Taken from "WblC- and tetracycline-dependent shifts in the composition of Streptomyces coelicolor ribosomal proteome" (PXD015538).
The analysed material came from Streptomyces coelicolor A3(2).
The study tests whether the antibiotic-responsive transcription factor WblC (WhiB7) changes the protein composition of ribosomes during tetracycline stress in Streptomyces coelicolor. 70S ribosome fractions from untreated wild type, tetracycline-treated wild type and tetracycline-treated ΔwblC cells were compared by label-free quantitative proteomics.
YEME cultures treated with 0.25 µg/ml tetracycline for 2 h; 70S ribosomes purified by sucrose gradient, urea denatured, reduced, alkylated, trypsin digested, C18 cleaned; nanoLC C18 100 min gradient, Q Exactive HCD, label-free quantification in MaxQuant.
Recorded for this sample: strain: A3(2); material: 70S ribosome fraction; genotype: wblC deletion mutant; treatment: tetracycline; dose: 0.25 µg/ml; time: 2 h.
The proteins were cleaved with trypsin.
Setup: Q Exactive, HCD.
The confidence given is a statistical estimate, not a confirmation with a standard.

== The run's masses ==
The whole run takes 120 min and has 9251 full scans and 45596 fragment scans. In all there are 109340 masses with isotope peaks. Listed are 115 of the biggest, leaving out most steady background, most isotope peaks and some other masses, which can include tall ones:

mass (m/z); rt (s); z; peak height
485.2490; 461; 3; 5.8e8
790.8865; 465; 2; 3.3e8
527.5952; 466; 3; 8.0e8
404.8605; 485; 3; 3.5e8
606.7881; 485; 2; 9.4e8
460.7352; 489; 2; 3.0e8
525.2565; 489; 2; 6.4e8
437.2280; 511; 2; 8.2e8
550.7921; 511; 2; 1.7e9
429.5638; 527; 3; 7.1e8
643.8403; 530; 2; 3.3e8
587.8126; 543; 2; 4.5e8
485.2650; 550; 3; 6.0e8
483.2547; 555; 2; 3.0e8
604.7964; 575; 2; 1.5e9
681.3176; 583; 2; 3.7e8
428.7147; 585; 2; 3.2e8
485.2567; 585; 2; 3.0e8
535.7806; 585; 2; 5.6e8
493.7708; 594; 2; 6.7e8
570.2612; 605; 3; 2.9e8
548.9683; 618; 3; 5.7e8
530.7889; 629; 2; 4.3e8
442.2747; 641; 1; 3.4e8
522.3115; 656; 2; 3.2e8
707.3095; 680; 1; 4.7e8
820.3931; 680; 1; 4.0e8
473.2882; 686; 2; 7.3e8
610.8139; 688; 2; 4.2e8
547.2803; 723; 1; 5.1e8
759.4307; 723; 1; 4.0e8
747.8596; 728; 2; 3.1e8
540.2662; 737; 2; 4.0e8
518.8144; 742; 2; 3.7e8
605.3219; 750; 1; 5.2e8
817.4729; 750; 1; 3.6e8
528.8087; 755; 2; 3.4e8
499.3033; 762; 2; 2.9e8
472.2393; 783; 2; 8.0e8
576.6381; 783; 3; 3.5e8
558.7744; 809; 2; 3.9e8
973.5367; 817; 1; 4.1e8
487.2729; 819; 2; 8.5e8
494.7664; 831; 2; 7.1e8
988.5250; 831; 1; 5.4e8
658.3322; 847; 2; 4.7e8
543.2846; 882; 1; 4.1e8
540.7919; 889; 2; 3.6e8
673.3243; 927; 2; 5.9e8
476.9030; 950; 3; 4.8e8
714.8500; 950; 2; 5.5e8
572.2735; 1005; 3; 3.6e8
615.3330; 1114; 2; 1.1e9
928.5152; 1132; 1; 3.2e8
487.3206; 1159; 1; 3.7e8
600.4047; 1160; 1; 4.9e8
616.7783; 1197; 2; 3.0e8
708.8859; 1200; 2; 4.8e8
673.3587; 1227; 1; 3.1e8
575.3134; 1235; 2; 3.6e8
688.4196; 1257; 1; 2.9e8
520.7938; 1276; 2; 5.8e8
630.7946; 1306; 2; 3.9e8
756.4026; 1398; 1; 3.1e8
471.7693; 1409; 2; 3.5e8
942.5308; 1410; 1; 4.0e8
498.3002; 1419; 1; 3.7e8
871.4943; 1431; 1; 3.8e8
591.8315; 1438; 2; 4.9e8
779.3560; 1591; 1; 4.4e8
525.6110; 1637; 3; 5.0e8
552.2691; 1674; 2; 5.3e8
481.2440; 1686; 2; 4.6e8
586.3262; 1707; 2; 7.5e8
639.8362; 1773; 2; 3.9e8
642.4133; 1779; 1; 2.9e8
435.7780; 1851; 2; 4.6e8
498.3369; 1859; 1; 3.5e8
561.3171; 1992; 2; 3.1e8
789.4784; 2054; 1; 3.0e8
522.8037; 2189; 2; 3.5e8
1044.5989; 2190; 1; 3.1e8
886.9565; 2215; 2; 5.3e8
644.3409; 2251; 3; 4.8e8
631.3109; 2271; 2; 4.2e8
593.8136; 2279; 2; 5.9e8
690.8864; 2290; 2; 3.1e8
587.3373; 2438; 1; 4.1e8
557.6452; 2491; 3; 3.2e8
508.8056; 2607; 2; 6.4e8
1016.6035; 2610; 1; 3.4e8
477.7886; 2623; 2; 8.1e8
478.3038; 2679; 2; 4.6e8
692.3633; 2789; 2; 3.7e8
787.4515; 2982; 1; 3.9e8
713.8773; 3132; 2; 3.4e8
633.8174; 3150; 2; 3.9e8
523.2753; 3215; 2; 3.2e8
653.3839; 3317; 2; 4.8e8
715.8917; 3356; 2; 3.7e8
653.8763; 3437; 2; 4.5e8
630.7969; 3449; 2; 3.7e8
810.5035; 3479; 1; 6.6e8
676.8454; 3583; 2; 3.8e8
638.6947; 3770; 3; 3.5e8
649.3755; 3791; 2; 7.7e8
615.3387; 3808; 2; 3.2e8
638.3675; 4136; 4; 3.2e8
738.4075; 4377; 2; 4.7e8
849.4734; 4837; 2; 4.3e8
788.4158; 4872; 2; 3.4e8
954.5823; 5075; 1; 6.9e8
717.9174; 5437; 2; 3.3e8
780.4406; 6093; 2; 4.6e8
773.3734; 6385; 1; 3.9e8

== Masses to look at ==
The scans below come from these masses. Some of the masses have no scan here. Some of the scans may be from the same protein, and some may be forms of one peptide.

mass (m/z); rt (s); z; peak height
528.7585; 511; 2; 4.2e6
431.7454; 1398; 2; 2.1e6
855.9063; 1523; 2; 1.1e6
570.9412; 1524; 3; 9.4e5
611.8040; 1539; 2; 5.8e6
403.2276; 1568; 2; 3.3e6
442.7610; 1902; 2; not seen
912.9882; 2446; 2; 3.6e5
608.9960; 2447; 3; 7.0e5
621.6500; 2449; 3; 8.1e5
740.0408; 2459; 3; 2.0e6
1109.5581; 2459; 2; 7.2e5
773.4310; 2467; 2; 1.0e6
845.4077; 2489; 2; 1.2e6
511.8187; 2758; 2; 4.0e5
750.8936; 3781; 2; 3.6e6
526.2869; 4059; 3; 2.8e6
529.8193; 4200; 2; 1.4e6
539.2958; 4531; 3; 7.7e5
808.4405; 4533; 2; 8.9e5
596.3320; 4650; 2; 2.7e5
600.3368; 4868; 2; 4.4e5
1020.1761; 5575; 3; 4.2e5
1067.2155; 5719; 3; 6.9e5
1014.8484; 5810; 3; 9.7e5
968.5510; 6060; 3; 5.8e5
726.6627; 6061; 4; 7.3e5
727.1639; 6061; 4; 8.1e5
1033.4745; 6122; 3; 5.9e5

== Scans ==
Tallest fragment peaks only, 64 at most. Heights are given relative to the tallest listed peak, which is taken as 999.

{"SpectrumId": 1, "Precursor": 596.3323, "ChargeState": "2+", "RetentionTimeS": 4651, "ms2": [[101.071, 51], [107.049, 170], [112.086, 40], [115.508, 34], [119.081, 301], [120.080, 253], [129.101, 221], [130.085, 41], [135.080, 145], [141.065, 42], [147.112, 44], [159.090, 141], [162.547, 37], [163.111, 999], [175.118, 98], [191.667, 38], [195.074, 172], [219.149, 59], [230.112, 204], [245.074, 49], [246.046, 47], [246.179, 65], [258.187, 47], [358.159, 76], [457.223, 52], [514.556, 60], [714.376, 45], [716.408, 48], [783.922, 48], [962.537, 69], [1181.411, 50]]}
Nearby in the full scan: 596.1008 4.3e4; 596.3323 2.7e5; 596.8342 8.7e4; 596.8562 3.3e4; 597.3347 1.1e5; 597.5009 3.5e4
Peptide: TQFVLDELVK (fairly high)
Peak assignments:
Imm-F	120.080
y1-H2O	129.101
b2	230.112
y8	962.537
y2	246.179
Imm-Q	101.071
y6	716.408
y1	147.112
y1-NH3	130.085

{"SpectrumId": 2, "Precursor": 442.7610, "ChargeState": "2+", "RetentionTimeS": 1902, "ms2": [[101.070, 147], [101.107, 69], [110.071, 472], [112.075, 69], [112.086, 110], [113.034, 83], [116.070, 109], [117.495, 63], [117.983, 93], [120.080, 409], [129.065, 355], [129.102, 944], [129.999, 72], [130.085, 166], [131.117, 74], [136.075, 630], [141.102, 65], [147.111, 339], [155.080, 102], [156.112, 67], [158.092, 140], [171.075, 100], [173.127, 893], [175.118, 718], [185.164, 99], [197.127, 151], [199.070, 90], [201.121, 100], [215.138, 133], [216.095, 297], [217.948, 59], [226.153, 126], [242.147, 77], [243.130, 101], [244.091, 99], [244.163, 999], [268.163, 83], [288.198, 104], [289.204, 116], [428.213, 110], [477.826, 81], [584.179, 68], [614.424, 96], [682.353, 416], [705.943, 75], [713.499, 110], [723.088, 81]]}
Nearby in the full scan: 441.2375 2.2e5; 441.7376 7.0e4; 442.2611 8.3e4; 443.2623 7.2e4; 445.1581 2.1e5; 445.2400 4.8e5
Peptide: unassigned

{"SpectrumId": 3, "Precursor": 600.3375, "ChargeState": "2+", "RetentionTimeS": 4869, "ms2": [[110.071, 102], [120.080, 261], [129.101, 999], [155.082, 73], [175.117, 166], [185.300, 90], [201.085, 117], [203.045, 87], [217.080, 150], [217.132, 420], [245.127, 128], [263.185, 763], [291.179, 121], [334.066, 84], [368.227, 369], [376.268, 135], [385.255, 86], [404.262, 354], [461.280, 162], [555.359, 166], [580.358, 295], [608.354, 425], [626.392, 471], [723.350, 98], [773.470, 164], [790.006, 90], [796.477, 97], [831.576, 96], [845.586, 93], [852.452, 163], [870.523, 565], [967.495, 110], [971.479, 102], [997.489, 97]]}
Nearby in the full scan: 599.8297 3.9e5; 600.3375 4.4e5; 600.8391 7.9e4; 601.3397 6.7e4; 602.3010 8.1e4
Peptide: TDIPFAGLPLR (high)
Peak assignments:
y8	870.523
y6	626.392
y3-NH3	368.227
Imm-F	120.080
y1	175.117
y5	555.359
y7	773.470
b2	217.080
y3	385.255

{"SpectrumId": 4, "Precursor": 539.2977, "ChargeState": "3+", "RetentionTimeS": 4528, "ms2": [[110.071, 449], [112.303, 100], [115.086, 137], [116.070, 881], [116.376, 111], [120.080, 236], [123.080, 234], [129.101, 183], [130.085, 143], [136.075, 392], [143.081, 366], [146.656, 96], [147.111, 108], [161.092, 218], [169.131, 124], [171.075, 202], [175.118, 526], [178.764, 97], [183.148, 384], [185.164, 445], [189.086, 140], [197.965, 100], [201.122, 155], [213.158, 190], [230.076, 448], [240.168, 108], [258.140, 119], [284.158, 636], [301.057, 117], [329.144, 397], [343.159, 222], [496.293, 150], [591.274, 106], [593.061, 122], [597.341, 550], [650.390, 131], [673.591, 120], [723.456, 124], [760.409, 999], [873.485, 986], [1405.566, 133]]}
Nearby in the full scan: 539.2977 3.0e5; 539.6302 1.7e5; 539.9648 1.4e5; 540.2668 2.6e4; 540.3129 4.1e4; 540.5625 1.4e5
Peptide: STLVNDILYTHLAR (fairly high)
Peak assignments:
y6	760.409
y7	873.485
b3-H2O	284.158
y5	597.341
y1	175.118
Imm-H	110.071
int ND	230.076
int LV-CO	185.164
int VND	329.144
Imm-Y	136.075
int NDI	343.159
a2	161.092
b2-H2O	171.075
int LV	213.158
y4	496.293
b2	189.086

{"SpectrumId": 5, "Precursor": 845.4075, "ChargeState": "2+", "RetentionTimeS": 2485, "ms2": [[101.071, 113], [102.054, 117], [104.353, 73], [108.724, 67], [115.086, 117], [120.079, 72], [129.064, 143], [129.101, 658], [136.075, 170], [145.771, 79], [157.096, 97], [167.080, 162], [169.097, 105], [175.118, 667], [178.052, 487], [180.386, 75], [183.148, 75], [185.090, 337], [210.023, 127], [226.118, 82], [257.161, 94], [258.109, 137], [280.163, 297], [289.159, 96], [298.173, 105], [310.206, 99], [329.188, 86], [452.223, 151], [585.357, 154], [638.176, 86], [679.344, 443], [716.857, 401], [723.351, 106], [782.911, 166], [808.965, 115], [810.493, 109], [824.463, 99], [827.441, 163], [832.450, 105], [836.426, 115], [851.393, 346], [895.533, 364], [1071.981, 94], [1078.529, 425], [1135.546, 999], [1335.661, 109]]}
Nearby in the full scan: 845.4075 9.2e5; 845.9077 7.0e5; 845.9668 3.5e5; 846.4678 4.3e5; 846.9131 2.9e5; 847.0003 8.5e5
Peptide: AGEPSIGGGLGDQVYNR (high)
Peak assignments:
y11	1135.546
y1	175.118
y5	679.344
y10	1078.529
y14++	716.857
y7	851.393
int PS	185.090
int PSI-H2O	280.163
Imm-Y	136.075
int PS-H2O	167.080
y3	452.223
b2	129.064
b3	258.109
Imm-E	102.054
a2	101.071
y13	1335.661
int PSI	298.173
int PS-CO	157.096
y2	289.159

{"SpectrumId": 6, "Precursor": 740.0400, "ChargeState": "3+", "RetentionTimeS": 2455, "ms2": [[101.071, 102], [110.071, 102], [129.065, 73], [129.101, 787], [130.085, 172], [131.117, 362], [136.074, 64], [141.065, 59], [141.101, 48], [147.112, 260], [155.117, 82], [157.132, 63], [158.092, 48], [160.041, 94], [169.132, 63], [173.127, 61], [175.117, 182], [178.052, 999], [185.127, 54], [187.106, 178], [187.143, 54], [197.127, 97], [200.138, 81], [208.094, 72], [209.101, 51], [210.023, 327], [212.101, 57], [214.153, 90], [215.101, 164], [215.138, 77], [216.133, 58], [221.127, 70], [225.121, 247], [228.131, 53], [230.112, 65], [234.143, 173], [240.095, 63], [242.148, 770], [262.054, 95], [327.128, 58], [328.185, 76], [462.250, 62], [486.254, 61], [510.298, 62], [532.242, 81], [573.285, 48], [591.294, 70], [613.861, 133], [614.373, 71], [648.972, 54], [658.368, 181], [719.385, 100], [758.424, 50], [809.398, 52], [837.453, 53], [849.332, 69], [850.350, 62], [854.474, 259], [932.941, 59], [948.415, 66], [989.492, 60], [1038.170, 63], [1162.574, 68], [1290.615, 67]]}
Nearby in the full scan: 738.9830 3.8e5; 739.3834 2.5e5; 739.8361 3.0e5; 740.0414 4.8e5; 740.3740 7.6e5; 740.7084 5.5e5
Peptide: IQIAGTDTQQSDQIKEDLSK (fairly high)
Peak assignments:
y1-H2O	129.101
b2	242.148
y1	147.112
b2-NH3	225.121
y2	234.143
y1-NH3	130.085
Imm-Q	101.071
y6	719.385
a2	214.153
y5	591.294
y10	1162.574
int AGT	230.112
y4	462.250
int IKED	486.254
y2-H2O	216.133
int AGT-H2O	212.101
y5-H2O	573.285

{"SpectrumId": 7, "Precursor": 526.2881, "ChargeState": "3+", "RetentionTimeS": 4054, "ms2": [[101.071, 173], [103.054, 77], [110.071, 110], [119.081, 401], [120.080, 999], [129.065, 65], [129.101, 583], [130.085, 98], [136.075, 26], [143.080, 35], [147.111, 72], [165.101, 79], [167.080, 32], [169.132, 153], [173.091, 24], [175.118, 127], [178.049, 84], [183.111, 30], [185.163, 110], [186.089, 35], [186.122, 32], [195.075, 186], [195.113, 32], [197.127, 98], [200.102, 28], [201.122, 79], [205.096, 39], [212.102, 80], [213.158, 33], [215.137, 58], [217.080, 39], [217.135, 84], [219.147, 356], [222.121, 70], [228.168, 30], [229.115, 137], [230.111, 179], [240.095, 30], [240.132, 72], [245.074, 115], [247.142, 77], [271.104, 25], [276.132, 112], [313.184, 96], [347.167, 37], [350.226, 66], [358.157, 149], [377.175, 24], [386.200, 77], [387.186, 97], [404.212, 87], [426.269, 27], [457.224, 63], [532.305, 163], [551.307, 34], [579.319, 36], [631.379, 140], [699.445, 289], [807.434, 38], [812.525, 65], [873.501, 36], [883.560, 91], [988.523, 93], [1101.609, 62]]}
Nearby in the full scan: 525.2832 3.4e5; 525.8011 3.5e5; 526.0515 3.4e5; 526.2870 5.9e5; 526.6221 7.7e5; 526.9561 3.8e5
Relative to scan 1, this peptide measures about 385.19 Da heavier. Recurring here: that scan's b2 and y1. Shifted by that mass: scan 1's y2 to 631.379 (y5 here), y6 to 1101.609 (y9 here).
Peptide: TQFVLDELVKQEK (high)
Peak assignments:
Imm-F	120.080
y1-H2O	129.101
b2	230.111
Imm-Q	101.071
y4	532.305
int LDE	358.157
y5	631.379
y1-NH3	130.085
y3-NH3	387.186
y8	988.523
y3	404.212
b2-H2O	212.102
y3-H2O	386.200
y1	147.111
int VLDE	457.224
y9	1101.609
y7	873.501
y9++	551.307
b3	377.175

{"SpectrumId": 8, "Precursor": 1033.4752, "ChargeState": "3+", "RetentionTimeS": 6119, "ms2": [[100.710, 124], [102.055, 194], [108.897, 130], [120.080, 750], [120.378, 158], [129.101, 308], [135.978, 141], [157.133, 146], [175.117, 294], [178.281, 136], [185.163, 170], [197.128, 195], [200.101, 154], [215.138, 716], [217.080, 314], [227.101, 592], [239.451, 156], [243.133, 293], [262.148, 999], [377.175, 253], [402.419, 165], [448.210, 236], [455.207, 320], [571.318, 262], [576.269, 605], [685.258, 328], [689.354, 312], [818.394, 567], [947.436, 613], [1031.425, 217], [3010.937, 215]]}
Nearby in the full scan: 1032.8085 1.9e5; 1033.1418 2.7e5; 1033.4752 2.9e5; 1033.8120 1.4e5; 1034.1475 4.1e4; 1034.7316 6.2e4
Peptide: ELPELDDDFAQLASEFDTLEELQADSR with an M+2 precursor (fairly high)
Peak assignments:
y2	262.148
Imm-F	120.080
a2	215.138
y8	947.436
y5	576.269
int PE	227.101
y7	818.394
int PELDDD	685.258
int PELD	455.207
int SE	217.080
y6	689.354
y1	175.117
b2	243.133
y3	377.175
y4	448.210
a1	102.055
int AQ	200.101

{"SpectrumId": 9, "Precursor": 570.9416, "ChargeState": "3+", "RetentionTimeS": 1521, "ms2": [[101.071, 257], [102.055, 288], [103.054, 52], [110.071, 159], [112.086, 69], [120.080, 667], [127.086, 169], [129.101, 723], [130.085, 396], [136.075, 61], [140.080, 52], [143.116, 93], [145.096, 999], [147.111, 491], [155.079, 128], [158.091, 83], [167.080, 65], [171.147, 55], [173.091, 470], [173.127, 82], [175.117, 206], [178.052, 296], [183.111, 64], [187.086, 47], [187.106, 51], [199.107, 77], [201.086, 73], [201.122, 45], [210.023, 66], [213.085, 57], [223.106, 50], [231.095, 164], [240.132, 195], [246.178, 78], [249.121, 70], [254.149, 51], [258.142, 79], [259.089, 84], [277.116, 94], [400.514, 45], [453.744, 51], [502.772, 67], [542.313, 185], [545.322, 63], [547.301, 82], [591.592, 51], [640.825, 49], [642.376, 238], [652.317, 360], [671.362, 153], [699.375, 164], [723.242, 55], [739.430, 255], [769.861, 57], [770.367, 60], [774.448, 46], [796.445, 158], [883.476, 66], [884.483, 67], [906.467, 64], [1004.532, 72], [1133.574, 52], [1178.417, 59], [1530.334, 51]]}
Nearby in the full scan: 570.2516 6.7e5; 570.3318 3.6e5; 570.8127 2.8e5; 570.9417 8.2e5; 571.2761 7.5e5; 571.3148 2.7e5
Peptide: TAEEFETETREAAVK (high)
Peak assignments:
a2	145.096
y1-H2O	129.101
Imm-F	120.080
y1	147.111
b2	173.091
y1-NH3	130.085
Imm-E	102.055
b2-H2O	155.079
y2	246.178
y9	1004.532
Imm-R-NH3	112.086
y9++	502.772
y13++ isotope	770.367
y13++	769.861
y10	1133.574
y11++	640.825
y7	774.448

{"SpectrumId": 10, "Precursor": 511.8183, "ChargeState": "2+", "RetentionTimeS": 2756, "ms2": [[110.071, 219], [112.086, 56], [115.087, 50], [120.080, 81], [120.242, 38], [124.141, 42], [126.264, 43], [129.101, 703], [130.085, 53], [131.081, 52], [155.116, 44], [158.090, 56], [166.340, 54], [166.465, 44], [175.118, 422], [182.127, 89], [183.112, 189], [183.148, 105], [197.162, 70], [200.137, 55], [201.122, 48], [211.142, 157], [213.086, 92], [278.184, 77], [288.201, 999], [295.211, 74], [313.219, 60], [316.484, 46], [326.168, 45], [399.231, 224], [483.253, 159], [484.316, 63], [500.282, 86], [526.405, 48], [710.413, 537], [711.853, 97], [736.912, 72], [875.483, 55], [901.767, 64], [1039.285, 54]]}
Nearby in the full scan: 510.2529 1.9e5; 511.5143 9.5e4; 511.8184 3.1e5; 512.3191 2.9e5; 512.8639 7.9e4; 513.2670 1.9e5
Peptide: KAIPLPDIR (high)
Peak assignments:
y2	288.201
y6	710.413
y1	175.118
b2-NH3	183.112
y4-NH3	483.253
int IP	211.142
int IP-CO	183.148
int PD	213.086
b2-H2O	182.127
y4	500.282
b3-H2O	295.211
b3	313.219
y1-NH3	158.090
Imm-R-NH3	112.086
b2	200.137
int LPD	326.168

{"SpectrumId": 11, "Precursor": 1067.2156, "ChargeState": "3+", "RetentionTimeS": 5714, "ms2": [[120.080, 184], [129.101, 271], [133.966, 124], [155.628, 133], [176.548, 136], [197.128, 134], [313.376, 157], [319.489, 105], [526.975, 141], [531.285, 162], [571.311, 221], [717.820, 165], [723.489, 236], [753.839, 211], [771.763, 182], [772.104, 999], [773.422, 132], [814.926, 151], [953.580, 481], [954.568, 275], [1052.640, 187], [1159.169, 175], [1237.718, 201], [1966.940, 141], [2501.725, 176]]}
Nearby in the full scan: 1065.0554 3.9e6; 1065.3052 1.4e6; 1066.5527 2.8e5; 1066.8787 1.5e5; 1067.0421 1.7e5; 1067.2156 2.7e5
Peptide: RAASSGMSPDQFAQAVVEQGQVPLLVGEVAR with an M+2 precursor (low)
Peak assignments:
y9	953.580
y12	1237.718
y10	1052.640
Imm-F	120.080
b14++	717.820
y5	531.285

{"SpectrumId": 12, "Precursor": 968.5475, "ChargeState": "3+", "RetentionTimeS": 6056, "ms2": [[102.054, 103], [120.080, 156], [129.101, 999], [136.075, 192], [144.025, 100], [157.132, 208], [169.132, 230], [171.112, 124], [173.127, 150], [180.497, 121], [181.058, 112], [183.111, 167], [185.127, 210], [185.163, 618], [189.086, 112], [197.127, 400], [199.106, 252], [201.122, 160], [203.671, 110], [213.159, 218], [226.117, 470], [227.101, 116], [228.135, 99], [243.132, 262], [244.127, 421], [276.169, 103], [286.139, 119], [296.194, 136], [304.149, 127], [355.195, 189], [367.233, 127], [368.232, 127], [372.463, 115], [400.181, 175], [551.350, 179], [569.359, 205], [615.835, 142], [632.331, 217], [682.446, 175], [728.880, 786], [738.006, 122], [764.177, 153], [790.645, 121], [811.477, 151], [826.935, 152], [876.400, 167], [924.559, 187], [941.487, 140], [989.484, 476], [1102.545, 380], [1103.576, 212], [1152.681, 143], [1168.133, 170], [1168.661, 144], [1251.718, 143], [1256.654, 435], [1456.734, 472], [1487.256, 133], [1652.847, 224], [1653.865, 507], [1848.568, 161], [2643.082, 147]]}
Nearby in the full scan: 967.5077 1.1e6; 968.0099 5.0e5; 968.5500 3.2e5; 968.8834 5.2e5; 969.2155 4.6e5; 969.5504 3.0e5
Peptide: VLDKLLELVEVPVPEKLLEDEINTR (high)
Peak assignments:
y12++	728.880
a2	185.163
y8	989.484
b2	213.159
y5	632.331
b5	569.359
int PEK	355.195
b5-H2O	551.350
b6	682.446
y20++	1168.133
y7	876.400
y14++	826.935
b10	1152.681
y10++	615.835
int VPV	296.194
y2	276.169
Imm-E	102.054

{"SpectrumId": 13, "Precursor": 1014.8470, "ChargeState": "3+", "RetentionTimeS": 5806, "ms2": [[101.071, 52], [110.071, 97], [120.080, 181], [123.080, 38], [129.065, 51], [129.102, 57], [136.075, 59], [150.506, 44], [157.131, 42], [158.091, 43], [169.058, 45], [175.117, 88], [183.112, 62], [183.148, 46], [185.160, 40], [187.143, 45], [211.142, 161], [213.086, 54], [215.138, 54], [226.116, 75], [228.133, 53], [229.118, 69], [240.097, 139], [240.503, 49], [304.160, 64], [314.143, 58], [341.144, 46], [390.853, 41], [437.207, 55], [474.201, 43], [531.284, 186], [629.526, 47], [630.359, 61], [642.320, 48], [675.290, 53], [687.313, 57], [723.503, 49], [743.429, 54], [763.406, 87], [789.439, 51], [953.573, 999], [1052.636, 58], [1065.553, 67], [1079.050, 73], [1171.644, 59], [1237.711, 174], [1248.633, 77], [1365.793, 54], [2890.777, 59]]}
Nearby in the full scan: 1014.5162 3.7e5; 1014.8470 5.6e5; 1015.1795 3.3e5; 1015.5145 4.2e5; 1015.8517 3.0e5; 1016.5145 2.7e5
Peptide: AASSGMSPDQFAQAVVEQGQVPLLVGEVAR with an M+1 precursor (fairly high)
Peak assignments:
y9	953.573
y5	531.284
Imm-F	120.080
y12	1237.711
int PL	211.142
y1	175.117
y4-NH3++	229.118
y6	630.359
y10	1052.636
int QGQ	314.143
y7	743.429
int PD	213.086
y13	1365.793
int QV	228.133
Imm-Q	101.071
int PDQ	341.144
int PL-CO	183.148
y1-NH3	158.091

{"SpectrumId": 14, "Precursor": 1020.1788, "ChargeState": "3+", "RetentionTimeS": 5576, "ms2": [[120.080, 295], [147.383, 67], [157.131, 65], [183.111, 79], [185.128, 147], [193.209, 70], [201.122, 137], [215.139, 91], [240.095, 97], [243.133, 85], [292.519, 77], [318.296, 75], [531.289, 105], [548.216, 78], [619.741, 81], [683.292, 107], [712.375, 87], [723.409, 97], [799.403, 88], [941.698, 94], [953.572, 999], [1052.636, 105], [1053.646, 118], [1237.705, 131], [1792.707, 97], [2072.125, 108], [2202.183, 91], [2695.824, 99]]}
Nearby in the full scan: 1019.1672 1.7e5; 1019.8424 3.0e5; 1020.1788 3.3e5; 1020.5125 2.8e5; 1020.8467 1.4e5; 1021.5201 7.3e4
Peptide: AASSGM(+15.99)SPDQFAQAVVEQGQVPLLVGEVAR with an M+1 precursor (low)
Peak assignments:
y9	953.572
Imm-F	120.080
y12	1237.705
y10 isotope	1053.646
y5	531.289
y10	1052.636

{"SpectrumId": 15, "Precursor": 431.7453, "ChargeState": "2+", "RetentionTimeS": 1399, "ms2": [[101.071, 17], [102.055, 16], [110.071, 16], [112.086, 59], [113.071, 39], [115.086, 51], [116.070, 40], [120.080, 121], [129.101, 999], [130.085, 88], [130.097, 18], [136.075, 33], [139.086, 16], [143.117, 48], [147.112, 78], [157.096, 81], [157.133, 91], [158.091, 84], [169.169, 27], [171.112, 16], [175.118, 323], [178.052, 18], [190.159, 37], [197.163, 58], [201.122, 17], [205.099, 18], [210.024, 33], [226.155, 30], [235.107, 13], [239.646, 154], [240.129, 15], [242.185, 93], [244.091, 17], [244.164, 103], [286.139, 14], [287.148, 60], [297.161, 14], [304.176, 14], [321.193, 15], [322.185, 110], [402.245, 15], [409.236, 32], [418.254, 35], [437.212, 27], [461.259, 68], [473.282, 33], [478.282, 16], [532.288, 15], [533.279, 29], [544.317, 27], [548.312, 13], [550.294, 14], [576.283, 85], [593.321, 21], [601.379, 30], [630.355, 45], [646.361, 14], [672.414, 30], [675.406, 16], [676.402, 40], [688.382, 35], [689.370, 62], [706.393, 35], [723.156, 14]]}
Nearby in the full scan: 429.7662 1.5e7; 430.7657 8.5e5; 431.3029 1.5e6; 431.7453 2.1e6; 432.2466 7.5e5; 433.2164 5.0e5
Peptide: GVIDRFR (medium)
Peak assignments:
a2	129.101
y1	175.118
Imm-F	120.080
y2	322.185
a3	242.185
y4-NH3	576.283
y1-NH3	158.091
b2	157.096
y3-NH3	461.259
y5-NH3	689.370
Imm-R-NH3	112.086
y5	706.393
b6	688.382
y4	593.321
b2-H2O	139.086
y3	478.282
int IDRF	532.288
y2-H2O	304.176
y4++	297.161

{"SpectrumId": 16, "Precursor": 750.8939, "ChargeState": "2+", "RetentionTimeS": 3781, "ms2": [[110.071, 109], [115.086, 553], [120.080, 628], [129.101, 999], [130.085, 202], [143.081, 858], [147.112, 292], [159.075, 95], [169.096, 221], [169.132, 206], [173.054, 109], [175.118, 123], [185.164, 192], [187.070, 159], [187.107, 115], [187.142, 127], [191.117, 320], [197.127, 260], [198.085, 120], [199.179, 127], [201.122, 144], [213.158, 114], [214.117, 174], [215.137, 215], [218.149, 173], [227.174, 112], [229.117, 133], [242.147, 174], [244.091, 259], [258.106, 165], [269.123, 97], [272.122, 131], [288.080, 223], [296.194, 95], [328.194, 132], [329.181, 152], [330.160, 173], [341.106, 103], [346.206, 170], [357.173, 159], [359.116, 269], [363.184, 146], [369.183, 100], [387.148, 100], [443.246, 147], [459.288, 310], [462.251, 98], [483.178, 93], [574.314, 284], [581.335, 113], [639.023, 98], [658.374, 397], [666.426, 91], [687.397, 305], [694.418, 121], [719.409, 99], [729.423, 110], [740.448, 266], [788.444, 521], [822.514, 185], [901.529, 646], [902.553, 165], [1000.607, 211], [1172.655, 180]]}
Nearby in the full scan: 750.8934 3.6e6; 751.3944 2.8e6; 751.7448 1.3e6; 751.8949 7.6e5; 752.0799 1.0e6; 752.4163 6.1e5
Peptide: AAADGDVLTLDLQAK (high)
Peak assignments:
y1-H2O	129.101
b2	143.081
y8	901.529
a2	115.086
y7	788.444
y4	459.288
y6	687.397
y1	147.112
y5	574.314
int ADGD	359.116
int ADG	244.091
int DGD	288.080
y9	1000.607
y1-NH3	130.085
y11	1172.655
b3	214.117
y2	218.149
y3	346.206
int AAD	258.106
int DLQ	357.173
y3-NH3	329.181
int LTLD	443.246
y2-NH3	201.122
y3-H2O	328.194
int GDV	272.122
int DGDV	387.148
b6-H2O	483.178

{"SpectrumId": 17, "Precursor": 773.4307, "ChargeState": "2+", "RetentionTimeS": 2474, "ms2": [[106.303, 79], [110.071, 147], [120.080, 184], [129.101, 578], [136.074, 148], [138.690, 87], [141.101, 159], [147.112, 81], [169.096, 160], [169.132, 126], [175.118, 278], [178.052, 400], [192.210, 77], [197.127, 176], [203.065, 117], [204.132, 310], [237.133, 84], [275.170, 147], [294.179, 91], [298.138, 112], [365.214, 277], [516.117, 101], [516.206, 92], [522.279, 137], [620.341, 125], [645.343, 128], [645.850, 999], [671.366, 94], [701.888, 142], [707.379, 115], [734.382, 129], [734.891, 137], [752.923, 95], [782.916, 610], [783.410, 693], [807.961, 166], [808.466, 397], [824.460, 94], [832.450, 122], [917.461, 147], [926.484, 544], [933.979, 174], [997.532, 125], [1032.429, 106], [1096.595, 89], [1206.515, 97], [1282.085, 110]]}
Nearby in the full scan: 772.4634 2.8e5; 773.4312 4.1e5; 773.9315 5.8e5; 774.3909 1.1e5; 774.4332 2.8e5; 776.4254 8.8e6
Peptide: VGVPPVAPGTPAEVAGK (high)
Peak assignments:
y14++	645.850
a2	129.101
y10	926.484
y2	204.132
int PPVA	365.214
y3	275.170
y11	997.532
int PAE	298.138
y7	671.366
int VPP	294.179
y12	1096.595
y1	147.112

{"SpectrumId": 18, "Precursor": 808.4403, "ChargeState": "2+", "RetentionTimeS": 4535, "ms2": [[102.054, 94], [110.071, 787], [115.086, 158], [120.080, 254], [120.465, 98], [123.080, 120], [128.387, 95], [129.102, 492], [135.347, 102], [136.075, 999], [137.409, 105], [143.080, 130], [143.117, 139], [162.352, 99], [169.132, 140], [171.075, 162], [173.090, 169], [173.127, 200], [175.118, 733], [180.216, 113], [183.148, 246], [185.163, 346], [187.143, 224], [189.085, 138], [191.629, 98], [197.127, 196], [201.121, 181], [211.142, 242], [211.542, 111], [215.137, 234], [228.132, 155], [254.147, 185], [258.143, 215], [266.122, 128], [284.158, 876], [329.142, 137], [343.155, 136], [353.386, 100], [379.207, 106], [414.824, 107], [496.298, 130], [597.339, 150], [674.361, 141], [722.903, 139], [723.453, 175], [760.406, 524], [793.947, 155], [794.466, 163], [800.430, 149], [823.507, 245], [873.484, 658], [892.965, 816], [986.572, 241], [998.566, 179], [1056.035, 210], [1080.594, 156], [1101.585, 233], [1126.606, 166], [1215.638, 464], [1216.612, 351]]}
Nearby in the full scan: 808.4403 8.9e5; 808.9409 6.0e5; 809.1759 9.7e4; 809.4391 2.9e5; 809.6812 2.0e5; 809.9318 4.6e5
Same neutral mass as scan 4, at another charge and at about the same time. Shared peaks include scan 4's b2, y1, y4, y5, y6 and y7.
Peptide: STLVNDILYTHLAR (high)
Peak assignments:
Imm-Y	136.075
b3-H2O	284.158
Imm-H	110.071
y1	175.118
y7	873.484
y6	760.406
y10	1215.638
y8	986.572
int TL	215.137
y9	1101.585
int TL-CO	187.143
int TL-H2O	197.127
b2-H2O	171.075
y5	597.339
b2	189.085
int VND	329.142
int NDI	343.155
y4	496.298

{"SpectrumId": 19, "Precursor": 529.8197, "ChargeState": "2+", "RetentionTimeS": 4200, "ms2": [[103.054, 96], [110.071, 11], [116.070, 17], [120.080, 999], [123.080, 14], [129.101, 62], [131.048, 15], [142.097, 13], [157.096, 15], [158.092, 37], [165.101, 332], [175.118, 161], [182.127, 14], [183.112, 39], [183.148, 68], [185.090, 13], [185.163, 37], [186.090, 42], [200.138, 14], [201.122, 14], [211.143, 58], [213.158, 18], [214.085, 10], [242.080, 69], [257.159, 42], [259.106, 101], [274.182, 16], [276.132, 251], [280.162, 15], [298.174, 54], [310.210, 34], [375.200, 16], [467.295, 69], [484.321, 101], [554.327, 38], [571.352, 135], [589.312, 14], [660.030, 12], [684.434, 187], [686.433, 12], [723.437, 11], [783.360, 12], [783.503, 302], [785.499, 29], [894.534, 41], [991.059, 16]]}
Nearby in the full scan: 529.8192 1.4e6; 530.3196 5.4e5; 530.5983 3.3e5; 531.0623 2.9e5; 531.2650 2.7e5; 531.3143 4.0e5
Peptide: FQVLSPLVR (high)
Peak assignments:
Imm-F	120.080
y7	783.503
b2	276.132
y6	684.434
y1	175.118
y5	571.352
y4	484.321
b2-NH3	259.106
y4-NH3	467.295
int PL-CO	183.148
int PL	211.143
int LSP	298.174
y2-NH3	257.159
y8-NH3	894.534
int LS-H2O	183.112
y5-NH3	554.327
y1-NH3	158.092
int VL-CO	185.163
int PLV	310.210
int VL	213.158
y2	274.182
b3	375.200
int LSP-H2O	280.162
int SP-CO	157.096
int LS	201.122
int SP	185.090

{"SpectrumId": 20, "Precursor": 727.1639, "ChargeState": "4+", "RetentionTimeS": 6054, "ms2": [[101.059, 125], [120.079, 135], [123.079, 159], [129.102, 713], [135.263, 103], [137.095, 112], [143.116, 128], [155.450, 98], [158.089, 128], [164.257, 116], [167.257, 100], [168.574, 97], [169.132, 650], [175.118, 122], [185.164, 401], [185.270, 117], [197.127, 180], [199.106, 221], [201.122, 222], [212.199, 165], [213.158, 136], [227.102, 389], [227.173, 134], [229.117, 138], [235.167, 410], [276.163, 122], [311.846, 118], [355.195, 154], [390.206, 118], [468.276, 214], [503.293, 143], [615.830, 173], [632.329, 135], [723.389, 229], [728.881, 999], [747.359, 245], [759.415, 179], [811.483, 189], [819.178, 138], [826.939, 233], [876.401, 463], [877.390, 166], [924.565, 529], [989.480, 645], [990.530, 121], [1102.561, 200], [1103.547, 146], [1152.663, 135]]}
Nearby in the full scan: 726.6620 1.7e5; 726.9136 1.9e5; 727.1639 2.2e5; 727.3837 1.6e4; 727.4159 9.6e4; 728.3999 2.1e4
Peptide: VLDKLLELVEVPVPEKLLEDEINTR with an M+2 precursor (high)
Peak assignments:
y12++	728.881
int VP-CO	169.132
y8	989.480
b8	924.565
y7	876.401
a2	185.164
int PE	227.102
y6	747.359
y14++	826.939
int LD-CO	201.122
int PE-CO	199.106
int PEKL	468.276
y9	1102.561
b7	811.483
int VP	197.127
y10++	615.830
int PEK	355.195
y4	503.293
int LD	229.117
b2	213.158
y5	632.329
b10	1152.663
int LL	227.173
y1-NH3	158.089
y2	276.163
y1	175.118
y17++	990.530
y3	390.206

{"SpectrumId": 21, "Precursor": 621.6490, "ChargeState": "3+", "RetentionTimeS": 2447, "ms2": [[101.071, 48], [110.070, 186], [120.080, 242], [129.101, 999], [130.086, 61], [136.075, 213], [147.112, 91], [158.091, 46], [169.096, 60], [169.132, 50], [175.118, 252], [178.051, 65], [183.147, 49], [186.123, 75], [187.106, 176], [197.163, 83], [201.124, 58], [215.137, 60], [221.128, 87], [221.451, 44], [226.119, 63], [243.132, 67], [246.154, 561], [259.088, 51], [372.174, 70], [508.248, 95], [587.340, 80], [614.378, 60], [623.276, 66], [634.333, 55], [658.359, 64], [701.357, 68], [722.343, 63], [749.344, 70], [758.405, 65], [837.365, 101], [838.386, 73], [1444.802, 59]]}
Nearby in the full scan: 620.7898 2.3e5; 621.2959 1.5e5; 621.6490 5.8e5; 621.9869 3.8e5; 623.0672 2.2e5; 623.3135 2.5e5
Peptide: KILEEVEGKDVDFDAR (fairly high)
Peak assignments:
y2	246.154
y1	175.118
Imm-F	120.080
y7	837.365
y4	508.248
int LEE	372.174
y5	623.276
y6	722.343
b3-H2O++	169.132
y1-NH3	158.091

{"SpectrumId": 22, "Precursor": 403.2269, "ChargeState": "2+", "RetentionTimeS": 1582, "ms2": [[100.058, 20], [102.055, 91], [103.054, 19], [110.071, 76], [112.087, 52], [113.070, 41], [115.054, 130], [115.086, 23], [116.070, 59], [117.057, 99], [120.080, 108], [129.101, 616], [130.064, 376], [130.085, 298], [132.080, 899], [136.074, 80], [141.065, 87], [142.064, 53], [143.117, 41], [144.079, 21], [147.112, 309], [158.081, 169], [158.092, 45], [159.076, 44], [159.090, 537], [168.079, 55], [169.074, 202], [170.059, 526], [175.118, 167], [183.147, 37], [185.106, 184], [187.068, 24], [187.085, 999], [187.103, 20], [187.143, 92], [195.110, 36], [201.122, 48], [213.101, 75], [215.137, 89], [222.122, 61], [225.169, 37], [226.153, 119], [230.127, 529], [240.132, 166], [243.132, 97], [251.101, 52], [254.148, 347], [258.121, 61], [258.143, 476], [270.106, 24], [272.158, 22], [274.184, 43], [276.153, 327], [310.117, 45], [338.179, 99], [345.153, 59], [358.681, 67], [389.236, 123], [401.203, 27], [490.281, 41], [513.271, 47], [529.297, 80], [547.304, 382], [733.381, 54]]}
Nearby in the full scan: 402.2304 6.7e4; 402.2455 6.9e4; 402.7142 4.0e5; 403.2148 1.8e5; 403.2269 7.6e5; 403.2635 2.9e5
Peptide: unidentified

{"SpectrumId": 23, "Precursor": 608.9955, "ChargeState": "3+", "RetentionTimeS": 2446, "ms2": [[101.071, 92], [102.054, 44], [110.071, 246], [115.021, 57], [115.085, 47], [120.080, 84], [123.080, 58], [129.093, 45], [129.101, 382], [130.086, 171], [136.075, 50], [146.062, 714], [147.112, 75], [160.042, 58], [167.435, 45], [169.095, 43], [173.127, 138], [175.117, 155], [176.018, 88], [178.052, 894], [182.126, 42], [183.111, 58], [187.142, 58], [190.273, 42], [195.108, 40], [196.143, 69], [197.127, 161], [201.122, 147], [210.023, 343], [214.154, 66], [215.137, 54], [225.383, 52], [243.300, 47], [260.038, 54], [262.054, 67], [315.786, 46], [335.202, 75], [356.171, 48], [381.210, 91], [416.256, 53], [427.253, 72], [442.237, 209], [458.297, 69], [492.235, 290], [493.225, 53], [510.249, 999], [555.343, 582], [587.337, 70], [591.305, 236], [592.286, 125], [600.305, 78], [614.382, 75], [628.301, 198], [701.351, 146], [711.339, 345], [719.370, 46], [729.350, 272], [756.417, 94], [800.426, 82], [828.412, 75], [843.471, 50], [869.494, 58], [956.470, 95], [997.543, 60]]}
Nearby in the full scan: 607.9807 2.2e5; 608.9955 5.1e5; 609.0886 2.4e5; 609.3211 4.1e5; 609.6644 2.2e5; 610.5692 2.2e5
Peptide: ARVDGETVQLSNPPTLK (high)
Peak assignments:
y5	555.343
y1-H2O	129.101
b7-H2O	711.339
b7	729.350
b4	442.237
b6	628.301
y1-NH3	130.086
a7	701.351
b9	956.470
y7	756.417
Imm-Q	101.071
a6	600.305
y1	147.112
b8	828.412
y6++	335.202
y4	458.297
y9	997.543
y8	869.494
b7-H2O++	356.171
Imm-E	102.054

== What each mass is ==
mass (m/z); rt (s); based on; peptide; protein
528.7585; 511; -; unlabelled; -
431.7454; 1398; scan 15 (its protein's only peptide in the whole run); GVIDRFR (uncertain); Transport permease protein (Q9F2Y7), if the peptide is right (rests on one peptide)
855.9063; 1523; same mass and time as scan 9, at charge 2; TAEEFETETREAAVK; tig
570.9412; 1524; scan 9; TAEEFETETREAAVK; tig
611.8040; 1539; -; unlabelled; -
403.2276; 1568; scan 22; unlabelled; -
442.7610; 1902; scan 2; unlabelled; -
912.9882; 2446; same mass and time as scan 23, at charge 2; ARVDGETVQLSNPPTLK; uvrA
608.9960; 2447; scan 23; ARVDGETVQLSNPPTLK; uvrA
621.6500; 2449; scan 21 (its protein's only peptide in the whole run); KILEEVEGKDVDFDAR; Sugar transporter (Q9ZBQ1) (rests on one peptide)
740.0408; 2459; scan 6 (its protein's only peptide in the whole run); IQIAGTDTQQSDQIKEDLSK; secF (rests on one peptide)
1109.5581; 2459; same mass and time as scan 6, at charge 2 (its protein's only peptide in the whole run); IQIAGTDTQQSDQIKEDLSK; secF (rests on one peptide)
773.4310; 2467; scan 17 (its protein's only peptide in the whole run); VGVPPVAPGTPAEVAGK; tcmA (rests on one peptide)
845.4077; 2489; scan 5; AGEPSIGGGLGDQVYNR; clpP1
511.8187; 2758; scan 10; KAIPLPDIR; uvrA
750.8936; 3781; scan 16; AAADGDVLTLDLQAK; tig
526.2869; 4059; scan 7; TQFVLDELVKQEK; tig
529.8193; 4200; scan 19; FQVLSPLVR; uvrA
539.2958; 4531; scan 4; STLVNDILYTHLAR; uvrA
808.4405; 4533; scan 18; STLVNDILYTHLAR; uvrA
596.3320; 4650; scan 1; TQFVLDELVK; tig
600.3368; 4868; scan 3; TDIPFAGLPLR; uvrA
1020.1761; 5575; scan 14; AASSGM(+15.99)SPDQFAQAVVEQGQVPLLVGEVAR with an M+1 precursor (uncertain); tig, if the peptide is right
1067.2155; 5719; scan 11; RAASSGMSPDQFAQAVVEQGQVPLLVGEVAR with an M+2 precursor (uncertain); tig, if the peptide is right
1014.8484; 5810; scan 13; AASSGMSPDQFAQAVVEQGQVPLLVGEVAR with an M+1 precursor; tig
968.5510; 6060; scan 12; VLDKLLELVEVPVPEKLLEDEINTR; tig
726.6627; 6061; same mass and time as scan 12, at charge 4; VLDKLLELVEVPVPEKLLEDEINTR; tig
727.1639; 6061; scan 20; VLDKLLELVEVPVPEKLLEDEINTR with an M+2 precursor; tig
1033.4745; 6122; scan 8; ELPELDDDFAQLASEFDTLEELQADSR with an M+2 precursor; tig

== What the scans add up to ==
- Scans 1, 7, 8, 9, 12, 13, 16 and 20: 7 peptides of Trigger factor (tig, Q9F314). These scans cover residues 158-172, 241-267, 286-310, 336-350, 354-366 and 382-411 of its 468 residues. Scans 11 and 14 may belong here too.
- Scans 3, 4, 10, 18, 19 and 23: 5 peptides of UvrABC system protein A (uvrA, Q9Z507). These scans cover residues 149-157, 178-194, 338-348, 601-609 and 652-665 of its 1014 residues.